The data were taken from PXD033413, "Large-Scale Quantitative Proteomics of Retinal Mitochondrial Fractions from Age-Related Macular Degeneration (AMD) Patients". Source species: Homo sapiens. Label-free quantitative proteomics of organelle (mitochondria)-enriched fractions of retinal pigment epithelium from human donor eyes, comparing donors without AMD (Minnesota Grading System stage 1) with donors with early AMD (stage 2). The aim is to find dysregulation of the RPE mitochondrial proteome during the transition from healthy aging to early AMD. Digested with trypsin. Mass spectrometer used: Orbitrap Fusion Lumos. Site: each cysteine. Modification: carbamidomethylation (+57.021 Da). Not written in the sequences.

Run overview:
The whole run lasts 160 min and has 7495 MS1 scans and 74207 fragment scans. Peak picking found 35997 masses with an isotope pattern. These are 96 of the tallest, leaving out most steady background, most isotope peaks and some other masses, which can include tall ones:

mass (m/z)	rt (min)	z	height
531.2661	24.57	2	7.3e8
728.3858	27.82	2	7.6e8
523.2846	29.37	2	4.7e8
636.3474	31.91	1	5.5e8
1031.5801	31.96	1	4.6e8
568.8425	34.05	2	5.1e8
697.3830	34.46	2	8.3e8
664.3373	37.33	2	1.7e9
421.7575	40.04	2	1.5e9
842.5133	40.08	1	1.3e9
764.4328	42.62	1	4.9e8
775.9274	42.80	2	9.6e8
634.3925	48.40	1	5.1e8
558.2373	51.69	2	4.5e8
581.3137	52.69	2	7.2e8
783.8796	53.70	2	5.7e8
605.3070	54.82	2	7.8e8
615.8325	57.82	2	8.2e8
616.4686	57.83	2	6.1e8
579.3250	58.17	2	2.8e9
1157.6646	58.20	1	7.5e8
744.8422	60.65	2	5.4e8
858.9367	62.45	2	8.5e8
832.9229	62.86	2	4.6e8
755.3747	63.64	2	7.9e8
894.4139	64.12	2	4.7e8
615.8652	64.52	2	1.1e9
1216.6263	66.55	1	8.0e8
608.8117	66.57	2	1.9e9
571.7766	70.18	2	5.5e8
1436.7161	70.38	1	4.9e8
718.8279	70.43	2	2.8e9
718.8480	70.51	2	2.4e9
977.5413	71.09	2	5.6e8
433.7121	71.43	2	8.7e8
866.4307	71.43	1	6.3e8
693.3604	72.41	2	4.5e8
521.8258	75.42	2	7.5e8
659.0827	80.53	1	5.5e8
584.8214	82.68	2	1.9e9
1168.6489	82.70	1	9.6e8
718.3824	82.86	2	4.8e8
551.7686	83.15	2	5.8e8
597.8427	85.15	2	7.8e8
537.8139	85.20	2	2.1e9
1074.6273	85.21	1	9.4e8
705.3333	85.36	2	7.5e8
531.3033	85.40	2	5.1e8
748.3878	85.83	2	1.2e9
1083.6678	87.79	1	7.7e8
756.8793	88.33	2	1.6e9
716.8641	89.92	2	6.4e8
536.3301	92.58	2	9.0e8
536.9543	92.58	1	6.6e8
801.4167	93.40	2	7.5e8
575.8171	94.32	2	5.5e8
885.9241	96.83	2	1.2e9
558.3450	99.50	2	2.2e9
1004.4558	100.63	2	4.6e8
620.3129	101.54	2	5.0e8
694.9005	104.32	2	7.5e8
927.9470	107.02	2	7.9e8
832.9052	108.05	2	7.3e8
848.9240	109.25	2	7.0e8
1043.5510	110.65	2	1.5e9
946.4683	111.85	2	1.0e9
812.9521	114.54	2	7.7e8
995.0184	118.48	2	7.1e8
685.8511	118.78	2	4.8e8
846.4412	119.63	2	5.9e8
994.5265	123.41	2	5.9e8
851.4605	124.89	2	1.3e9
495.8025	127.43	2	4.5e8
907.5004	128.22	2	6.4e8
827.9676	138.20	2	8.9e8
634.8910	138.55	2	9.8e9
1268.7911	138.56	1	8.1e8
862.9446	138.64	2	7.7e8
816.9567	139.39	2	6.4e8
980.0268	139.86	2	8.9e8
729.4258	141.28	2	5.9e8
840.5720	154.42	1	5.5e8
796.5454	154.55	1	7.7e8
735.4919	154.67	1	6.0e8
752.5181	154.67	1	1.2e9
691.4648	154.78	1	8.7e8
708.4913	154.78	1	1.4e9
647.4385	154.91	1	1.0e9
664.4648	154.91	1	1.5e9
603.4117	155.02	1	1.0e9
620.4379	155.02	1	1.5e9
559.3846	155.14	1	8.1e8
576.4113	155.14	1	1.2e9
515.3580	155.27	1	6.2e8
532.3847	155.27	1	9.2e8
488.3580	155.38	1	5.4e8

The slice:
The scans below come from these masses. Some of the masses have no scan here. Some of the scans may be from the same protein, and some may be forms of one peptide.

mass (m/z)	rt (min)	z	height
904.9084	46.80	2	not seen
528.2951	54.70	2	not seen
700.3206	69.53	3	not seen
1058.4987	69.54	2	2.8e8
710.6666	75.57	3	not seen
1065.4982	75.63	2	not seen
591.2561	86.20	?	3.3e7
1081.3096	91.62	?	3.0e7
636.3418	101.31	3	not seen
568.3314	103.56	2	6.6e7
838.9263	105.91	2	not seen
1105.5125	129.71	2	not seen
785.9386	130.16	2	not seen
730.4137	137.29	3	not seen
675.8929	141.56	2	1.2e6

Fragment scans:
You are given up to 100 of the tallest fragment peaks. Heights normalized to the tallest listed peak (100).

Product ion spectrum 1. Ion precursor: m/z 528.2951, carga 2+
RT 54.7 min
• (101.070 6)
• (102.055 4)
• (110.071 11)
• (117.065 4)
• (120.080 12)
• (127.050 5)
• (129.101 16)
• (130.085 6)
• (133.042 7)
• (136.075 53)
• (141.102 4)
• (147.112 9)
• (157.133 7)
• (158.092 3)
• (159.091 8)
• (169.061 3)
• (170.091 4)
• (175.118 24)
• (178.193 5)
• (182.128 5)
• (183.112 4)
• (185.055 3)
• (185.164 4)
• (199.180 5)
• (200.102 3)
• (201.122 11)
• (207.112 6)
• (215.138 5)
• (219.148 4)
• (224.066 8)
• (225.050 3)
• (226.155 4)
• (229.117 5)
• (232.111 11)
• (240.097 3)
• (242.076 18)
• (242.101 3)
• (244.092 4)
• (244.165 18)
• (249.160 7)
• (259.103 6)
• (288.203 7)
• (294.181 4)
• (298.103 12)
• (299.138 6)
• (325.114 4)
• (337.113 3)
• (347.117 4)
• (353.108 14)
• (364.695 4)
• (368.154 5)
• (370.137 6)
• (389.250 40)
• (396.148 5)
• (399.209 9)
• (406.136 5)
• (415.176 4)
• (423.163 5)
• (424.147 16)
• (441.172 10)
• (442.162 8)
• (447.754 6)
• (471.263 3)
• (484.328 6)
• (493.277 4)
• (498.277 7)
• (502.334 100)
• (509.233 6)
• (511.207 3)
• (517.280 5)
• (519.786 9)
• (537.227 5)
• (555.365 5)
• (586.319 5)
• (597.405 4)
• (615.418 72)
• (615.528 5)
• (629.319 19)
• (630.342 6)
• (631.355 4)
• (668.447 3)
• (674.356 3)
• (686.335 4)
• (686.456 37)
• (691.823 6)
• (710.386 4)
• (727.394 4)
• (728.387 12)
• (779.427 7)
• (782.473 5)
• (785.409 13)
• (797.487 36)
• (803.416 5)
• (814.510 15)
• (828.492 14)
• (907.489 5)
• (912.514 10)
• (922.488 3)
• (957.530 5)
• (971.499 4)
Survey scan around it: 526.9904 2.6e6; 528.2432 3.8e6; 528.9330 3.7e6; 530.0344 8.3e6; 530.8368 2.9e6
Annotated peaks: 175.12 = y(1) | 288.20 = y(2) | 389.25 = y(3) | 502.33 = y(4) | 615.42 = y(5) | 686.46 = y(6) | 814.51 = y(7) | 127.05 = b(2) | 242.08 = b(3) | 370.14 = b(4) | 441.17 = b(5) | 158.09 = y(1)-NH3 | 484.33 = y(4)-H2O | 597.41 = y(5)-H2O | 668.45 = y(6)-H2O | 797.49 = y(7)-NH3 | 912.51 = y(8)-NH3 | 224.07 = b(3)-H2O | 353.11 = b(4)-NH3 | 423.16 = b(5)-H2O | 424.15 = b(5)-NH3 | 537.23 = b(6)-NH3 | 519.79 = precursor-NH3++ | 185.06 = internal S[Dehydrated]D | 200.10 = internal QA | 215.14 = internal IT | 244.09 = internal DQ | 101.07 = Q immonium
Putative peptide: GS[Dehydrated]DQAIITLR - 80%; alternatively GSD[Dehydrated]QAIITLR - 5%

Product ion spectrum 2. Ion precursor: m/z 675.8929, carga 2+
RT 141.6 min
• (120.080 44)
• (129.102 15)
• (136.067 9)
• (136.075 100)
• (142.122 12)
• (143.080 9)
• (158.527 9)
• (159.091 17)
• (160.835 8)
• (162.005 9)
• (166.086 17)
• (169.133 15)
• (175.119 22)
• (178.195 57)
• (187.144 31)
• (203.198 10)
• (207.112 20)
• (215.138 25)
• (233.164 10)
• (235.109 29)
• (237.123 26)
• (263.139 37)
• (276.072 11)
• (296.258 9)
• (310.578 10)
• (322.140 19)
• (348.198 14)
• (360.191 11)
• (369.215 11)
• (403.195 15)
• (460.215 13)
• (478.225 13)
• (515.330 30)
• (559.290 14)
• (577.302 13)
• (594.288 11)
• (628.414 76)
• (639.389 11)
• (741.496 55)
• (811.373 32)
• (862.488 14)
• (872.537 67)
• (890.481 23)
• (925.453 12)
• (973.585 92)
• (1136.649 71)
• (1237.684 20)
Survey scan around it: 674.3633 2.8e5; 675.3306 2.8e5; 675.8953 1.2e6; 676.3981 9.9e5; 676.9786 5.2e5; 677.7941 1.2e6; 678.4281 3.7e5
Annotated peaks: 175.12 = y(1) | 515.33 = y(4) | 628.41 = y(5) | 741.50 = y(6) | 872.54 = y(7) | 973.59 = y(8) | 1136.65 = y(9) | 1237.68 = y(10) | 215.14 = b(2) | 360.19 = b(3)-H2O | 187.14 = a(2) | 136.08 = Y immonium
Putative peptide: LTYTMILNLLR - 99%

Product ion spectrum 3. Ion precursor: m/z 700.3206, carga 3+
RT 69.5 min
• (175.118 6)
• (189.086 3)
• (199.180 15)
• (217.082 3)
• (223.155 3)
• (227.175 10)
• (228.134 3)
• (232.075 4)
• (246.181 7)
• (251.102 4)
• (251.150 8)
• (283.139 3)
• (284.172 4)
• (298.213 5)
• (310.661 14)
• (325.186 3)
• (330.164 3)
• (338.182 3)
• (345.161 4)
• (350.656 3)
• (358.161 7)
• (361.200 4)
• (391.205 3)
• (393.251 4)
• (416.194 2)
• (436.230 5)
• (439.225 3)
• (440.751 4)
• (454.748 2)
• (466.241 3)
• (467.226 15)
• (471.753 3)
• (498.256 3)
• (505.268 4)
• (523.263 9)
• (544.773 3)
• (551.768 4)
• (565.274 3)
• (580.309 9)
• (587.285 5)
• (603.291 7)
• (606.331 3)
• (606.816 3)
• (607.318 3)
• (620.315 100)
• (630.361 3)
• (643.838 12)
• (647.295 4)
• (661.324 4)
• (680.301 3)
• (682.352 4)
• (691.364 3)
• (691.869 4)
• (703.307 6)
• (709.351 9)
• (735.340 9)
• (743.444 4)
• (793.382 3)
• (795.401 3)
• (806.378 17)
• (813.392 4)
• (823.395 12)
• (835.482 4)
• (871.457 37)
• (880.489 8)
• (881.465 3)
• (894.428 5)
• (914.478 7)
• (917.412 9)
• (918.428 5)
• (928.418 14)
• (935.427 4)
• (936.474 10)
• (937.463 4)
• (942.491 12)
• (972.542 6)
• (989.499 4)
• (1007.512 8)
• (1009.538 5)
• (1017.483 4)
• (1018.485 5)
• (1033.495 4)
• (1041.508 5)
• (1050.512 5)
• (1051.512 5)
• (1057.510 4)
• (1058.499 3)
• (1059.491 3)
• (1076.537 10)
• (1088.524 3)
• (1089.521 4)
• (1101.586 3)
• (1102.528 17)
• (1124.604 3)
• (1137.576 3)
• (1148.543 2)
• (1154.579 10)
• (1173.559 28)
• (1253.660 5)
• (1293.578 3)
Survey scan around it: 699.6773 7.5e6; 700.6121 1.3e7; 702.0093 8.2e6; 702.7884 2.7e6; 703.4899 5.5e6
Annotated peaks: no ion series assigned
Putative peptide: no confident match

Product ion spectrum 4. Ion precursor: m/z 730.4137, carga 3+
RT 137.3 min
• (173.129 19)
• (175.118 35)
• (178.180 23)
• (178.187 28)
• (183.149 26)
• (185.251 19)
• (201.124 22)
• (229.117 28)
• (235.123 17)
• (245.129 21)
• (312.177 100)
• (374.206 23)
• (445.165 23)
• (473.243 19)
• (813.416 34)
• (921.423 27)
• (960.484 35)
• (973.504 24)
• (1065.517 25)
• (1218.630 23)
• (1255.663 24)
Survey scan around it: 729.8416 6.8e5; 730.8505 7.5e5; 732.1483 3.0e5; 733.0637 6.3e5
Annotated peaks: no ion series assigned
Putative peptide: not identified

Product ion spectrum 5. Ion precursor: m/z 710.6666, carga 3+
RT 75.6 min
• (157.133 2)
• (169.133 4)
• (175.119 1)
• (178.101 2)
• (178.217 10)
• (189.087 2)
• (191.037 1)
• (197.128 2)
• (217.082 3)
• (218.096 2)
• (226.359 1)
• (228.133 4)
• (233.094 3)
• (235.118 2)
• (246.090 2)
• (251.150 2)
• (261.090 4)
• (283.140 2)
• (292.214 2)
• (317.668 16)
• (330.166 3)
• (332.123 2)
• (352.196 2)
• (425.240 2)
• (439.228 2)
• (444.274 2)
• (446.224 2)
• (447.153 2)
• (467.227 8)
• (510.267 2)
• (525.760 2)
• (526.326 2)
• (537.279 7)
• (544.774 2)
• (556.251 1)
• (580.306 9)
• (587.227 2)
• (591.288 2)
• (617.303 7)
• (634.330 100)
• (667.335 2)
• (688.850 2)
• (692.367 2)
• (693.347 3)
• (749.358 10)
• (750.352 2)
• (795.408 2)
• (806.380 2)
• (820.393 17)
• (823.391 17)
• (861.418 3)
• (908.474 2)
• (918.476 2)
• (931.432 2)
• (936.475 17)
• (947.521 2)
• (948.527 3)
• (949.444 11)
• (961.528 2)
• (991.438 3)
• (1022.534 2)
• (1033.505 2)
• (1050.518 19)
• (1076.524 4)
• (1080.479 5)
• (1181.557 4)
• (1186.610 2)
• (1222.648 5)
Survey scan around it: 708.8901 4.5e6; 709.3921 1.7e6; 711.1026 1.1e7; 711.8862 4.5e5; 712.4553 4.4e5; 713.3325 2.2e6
Annotated peaks: 352.20 = y(2) | 537.28 = y(4) | 634.33 = y(5) | 317.67 = y(5)++ | 749.36 = y(6) | 820.39 = y(7) | 949.44 = y(8) | 1080.48 = y(9) | 217.08 = b(2) | 330.17 = b(3) | 467.23 = b(4) | 580.31 = b(5) | 823.39 = b(7) | 936.48 = b(8) | 1050.52 = b(9) | 525.76 = b(9)++ | 1181.56 = b(10) | 591.29 = b(10)++ | 617.30 = y(5)-NH3 | 931.43 = y(8)-H2O | 806.38 = b(7)-NH3 | 918.48 = b(8)-H2O | 1033.51 = b(9)-NH3 | 189.09 = a(2) | 439.23 = a(4) | 218.10 = internal NM-CO | 228.13 = internal NL | 233.09 = internal ME-CO | 246.09 = internal NM | 251.15 = internal LH | 261.09 = internal ME | 283.14 = internal PGQ | 447.15 = internal MEAD
Putative peptide: SELHIENLNMEADPGQYR[Methyl] - 70%

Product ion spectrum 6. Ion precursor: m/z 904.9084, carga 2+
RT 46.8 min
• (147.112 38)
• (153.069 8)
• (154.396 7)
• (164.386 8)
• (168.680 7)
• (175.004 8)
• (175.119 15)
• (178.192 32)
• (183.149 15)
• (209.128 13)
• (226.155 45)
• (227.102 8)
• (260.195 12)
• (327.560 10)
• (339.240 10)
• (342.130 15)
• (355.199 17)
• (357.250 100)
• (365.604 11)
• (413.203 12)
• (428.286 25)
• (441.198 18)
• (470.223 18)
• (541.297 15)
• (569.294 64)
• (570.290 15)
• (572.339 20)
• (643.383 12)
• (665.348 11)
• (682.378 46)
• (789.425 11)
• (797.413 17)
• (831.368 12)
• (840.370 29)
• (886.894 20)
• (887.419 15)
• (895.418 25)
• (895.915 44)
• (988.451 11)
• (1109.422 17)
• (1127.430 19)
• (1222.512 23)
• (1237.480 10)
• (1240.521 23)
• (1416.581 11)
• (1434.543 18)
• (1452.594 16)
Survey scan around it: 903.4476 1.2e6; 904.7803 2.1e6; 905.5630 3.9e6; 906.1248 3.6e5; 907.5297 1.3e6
Annotated peaks: 147.11 = y(1) | 260.20 = y(2) | 357.25 = y(3) | 428.29 = y(4) | 572.34 = y(6) | 643.38 = y(7) | 988.45 = y(10) | 1127.43 = y(11) | 1240.52 = y(12) | 226.16 = b(2) | 355.20 = b(3) | 470.22 = b(4) | 569.29 = b(5) | 682.38 = b(6) | 1237.48 = b(11) | 1452.59 = b(14) | 339.24 = y(3)-H2O | 1109.42 = y(11)-H2O | 1222.51 = y(12)-H2O | 209.13 = b(2)-NH3 | 665.35 = b(6)-NH3 | 1434.54 = b(14)-H2O | 541.30 = a(5) | 895.92 = precursor-H2O++ | 227.10 = internal PE | 342.13 = internal PED | 441.20 = internal PEDV
Putative peptide: KPEDVLDDDDAGSAPLK with an aluminium ion in place of three protons (+23.958 Da); the site is not settled - 90%

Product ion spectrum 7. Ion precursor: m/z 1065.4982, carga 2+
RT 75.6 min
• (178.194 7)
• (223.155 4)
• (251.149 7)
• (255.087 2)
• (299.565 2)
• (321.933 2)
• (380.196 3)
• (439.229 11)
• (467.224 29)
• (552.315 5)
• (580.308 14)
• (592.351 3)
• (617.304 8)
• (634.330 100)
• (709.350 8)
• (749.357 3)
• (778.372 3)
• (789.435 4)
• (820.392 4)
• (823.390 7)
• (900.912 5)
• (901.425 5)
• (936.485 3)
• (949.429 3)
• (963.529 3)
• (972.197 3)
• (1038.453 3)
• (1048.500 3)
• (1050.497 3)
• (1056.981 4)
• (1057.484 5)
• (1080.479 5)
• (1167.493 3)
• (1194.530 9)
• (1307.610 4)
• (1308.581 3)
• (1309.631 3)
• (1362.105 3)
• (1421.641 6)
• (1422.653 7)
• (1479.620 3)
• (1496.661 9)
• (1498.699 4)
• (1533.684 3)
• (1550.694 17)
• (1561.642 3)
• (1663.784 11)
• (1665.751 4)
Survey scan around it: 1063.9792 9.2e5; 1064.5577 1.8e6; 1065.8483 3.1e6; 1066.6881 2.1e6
Annotated peaks: 634.33 = y(5) | 749.36 = y(6) | 820.39 = y(7) | 949.43 = y(8) | 1080.48 = y(9) | 1194.53 = y(10) | 1307.61 = y(11) | 1421.64 = y(12) | 1550.69 = y(13) | 1663.78 = y(14) | 900.91 = y(15)++ | 467.22 = b(4) | 580.31 = b(5) | 709.35 = b(6) | 823.39 = b(7) | 936.49 = b(8) | 1496.66 = b(13) | 617.30 = y(5)-NH3 | 1533.68 = y(13)-NH3 | 1479.62 = b(13)-NH3 | 439.23 = a(4) | 552.32 = a(5) | 1056.98 = precursor-NH3++ | 223.16 = internal LH-CO | 251.15 = internal LH | 380.20 = internal ELH | 1057.48 = precursor-NH3++ iso1 | 1422.65 = y(12) iso1
Putative peptide: SELHIENLNMEADPGQYR[Methyl] - 85%

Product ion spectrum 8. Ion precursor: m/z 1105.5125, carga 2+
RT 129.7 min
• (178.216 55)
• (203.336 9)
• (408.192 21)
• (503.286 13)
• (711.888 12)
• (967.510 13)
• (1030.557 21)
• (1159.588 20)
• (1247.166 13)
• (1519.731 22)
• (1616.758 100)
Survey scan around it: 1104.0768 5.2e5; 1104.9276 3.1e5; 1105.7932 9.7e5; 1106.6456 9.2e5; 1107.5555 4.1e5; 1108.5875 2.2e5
Annotated peaks: 503.29 = y(4) | 1030.56 = y(9) | 1159.59 = y(10) | 1519.73 = y(14) | 1616.76 = y(15) | 408.19 = b(3)
Putative peptide: YPFWPGGMDEPTITDLNTR - 90%

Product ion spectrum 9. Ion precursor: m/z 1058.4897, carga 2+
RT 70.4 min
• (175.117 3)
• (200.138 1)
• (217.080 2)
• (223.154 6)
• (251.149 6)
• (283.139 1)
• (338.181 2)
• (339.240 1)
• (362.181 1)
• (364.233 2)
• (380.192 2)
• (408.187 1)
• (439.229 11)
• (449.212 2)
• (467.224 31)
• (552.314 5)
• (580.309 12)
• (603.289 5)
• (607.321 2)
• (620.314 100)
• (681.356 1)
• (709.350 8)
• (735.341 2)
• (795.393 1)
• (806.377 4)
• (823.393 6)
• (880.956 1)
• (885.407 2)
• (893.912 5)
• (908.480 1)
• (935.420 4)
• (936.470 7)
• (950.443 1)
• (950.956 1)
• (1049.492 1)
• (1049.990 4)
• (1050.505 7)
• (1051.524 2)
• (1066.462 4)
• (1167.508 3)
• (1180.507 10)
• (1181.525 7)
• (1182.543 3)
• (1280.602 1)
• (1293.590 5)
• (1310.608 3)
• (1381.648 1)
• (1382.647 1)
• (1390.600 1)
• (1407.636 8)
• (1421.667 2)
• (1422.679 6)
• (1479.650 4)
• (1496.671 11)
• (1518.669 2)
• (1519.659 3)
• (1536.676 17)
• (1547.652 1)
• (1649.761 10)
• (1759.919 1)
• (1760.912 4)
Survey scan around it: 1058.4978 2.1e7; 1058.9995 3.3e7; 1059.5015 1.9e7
Against scan 7, this peptide measures about 14.02 Da lighter. Recurring here: that scan's b(4), b(5), b(6), b(7), b(8) and b(13). Shifted by that mass: scan 7's y(5) to 620.31, y(6) to 735.34, y(7) to 806.38, y(8) to 935.42, y(9) to 1066.46.
Annotated peaks: 175.12 = y(1) | 338.18 = y(2) | 620.31 = y(5) | 735.34 = y(6) | 806.38 = y(7) | 935.42 = y(8) | 1066.46 = y(9) | 1180.51 = y(10) | 1293.59 = y(11) | 1407.64 = y(12) | 1536.68 = y(13) | 1649.76 = y(14) | 893.91 = y(15)++ | 950.44 = y(16)++ | 217.08 = b(2) | 467.22 = b(4) | 580.31 = b(5) | 709.35 = b(6) | 823.39 = b(7) | 936.47 = b(8) | 1310.61 = b(11) | 1381.65 = b(12) | 1496.67 = b(13) | 603.29 = y(5)-NH3 | 1390.60 = y(12)-NH3 | 1518.67 = y(13)-H2O | 1519.66 = y(13)-NH3 | 885.41 = y(15)-NH3++ | 449.21 = b(4)-H2O | 1479.65 = b(13)-NH3 | 439.23 = a(4) | 552.31 = a(5) | 681.36 = a(6) | 795.39 = a(7) | 908.48 = a(8) | 1049.49 = precursor-H2O++ | 1049.99 = precursor-NH3++ | 223.15 = internal LH-CO | 251.15 = internal LH | 283.14 = internal PGQ | 362.18 = internal ELH-H2O | 364.23 = internal LHI | 380.19 = internal ELH | 1382.65 = b(12) iso1
Putative peptide: SELHIENLNMEADPGQYR - 99%

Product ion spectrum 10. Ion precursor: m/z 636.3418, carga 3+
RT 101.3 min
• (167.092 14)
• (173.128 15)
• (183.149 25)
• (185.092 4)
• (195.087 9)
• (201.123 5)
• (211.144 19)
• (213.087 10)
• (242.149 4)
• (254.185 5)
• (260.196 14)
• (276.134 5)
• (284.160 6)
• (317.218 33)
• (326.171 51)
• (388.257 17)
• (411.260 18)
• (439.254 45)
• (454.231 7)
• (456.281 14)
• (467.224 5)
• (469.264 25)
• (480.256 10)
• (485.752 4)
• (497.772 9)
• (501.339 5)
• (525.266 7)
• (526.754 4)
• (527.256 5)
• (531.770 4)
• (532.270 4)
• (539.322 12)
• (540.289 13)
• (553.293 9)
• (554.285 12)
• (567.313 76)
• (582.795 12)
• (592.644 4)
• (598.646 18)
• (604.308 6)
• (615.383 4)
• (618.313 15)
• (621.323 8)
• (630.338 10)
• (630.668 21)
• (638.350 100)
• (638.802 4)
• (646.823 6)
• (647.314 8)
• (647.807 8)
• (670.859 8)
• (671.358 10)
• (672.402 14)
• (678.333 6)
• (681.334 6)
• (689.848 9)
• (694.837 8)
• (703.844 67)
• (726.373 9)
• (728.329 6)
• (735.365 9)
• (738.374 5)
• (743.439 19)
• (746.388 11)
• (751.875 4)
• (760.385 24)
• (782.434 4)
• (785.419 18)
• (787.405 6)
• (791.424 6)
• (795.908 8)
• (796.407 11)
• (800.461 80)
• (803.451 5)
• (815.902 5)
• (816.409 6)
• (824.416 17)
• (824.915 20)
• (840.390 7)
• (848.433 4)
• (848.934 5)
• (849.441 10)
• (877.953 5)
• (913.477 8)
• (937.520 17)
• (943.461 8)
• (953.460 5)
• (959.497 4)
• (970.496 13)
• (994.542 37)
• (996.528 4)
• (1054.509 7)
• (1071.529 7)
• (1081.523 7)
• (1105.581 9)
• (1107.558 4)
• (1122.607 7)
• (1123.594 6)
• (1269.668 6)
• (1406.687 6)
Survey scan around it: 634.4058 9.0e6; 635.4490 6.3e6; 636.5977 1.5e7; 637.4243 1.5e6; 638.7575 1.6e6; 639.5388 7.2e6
Annotated peaks: no ion series assigned
Putative peptide: unidentified

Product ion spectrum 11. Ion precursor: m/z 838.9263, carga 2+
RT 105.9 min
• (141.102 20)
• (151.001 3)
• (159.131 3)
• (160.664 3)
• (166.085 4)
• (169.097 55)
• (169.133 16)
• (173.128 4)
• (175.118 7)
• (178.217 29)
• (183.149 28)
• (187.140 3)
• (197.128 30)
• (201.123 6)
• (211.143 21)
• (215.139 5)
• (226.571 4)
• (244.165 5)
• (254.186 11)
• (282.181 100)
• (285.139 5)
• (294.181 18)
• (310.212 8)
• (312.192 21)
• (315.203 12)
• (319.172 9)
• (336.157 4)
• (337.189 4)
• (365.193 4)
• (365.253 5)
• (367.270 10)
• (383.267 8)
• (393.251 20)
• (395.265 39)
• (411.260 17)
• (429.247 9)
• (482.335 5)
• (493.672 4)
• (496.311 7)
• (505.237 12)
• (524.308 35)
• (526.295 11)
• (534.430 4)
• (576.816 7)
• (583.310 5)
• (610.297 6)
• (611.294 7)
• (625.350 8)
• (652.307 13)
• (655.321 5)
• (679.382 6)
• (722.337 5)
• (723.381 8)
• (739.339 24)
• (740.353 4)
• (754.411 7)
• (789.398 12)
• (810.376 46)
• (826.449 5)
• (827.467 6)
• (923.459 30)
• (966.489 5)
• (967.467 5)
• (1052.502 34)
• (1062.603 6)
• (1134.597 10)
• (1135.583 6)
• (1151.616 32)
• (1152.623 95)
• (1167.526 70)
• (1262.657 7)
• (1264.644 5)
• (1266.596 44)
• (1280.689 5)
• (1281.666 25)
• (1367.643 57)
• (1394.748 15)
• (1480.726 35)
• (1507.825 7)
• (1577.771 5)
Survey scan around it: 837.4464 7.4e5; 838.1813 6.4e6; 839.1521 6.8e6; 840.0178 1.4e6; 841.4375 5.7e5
Annotated peaks: 175.12 = y(1) | 319.17 = y(3) | 505.24 = y(5) | 652.31 = y(6) | 739.34 = y(7) | 810.38 = y(8) | 923.46 = y(9) | 1052.50 = y(10) | 1167.53 = y(11) | 1266.60 = y(12) | 1367.64 = y(13) | 1480.73 = y(14) | 1577.77 = y(15) | 789.40 = y(15)++ | 197.13 = b(2) | 310.21 = b(3) | 411.26 = b(4) | 625.35 = b(6) | 393.25 = b(4)-H2O | 169.13 = a(2) | 383.27 = a(4) | 294.18 = internal PLT-H2O | 312.19 = internal PLT
Putative peptide: VPLTVDEIASFGEGSR - 99%

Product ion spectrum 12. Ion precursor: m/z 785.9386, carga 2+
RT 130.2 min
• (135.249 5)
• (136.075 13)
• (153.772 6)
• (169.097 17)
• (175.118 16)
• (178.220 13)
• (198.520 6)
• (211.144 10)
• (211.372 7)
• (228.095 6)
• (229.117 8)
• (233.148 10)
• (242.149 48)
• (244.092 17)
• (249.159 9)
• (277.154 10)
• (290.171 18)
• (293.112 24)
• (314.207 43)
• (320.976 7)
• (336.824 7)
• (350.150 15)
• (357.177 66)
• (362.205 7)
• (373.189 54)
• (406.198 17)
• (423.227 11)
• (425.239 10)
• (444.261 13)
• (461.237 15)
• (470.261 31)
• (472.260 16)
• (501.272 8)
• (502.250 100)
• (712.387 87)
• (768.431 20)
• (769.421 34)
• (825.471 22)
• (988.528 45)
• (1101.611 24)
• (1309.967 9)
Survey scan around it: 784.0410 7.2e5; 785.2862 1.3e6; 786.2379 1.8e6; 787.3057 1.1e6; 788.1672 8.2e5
Annotated peaks: 290.17 = y(2) | 502.25 = y(4) | 712.39 = y(6) | 825.47 = y(7) | 988.53 = y(8) | 1101.61 = y(9) | 229.12 = b(2) | 357.18 = b(3) | 470.26 = b(4) | 211.14 = internal IP | 242.15 = internal QL | 244.09 = internal DQ | 249.16 = internal IY-CO | 277.15 = internal IY | 423.23 = internal PLPD | 136.08 = Y immonium
Putative peptide: LDQLIYIPLPDE[Methyl]K - 90%

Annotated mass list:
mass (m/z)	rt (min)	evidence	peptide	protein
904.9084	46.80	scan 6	KPEDVLDDDDAGSAPLK plus an aluminium ion in place of three protons (+23.958 Da), site not determined	BSG
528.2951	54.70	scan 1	GS[Dehydrated]DQAIITLR (site uncertain)	BSG
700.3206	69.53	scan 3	unassigned	-
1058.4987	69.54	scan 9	SELHIENLNMEADPGQYR	BSG
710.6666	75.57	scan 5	SELHIENLNMEADPGQYR[Methyl] (uncertain)	BSG, if the peptide is right
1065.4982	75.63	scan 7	SELHIENLNMEADPGQYR[Methyl]	BSG
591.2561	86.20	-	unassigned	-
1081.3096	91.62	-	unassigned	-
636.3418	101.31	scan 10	unassigned	-
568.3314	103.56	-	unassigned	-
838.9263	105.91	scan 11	VPLTVDEIASFGEGSR	FYCO1
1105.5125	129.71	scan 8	YPFWPGGMDEPTITDLNTR	SKIC2
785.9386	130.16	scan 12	LDQLIYIPLPDE[Methyl]K	VCP
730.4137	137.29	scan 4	unassigned	-
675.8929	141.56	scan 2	LTYTMILNLLR	SKIC2

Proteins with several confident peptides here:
- Scans 1, 6, 7 and 9: 3 peptides of Basigin (BSG, P35613). These scans cover residues 283-300, 308-317 and 350-366 of its 385 residues. Scan 5 may belong here too.
- Scans 2 and 8: 2 peptides of Superkiller complex protein 2 (SKIC2, Q15477). These scans cover residues 152-170 and 746-756 of its 1246 residues.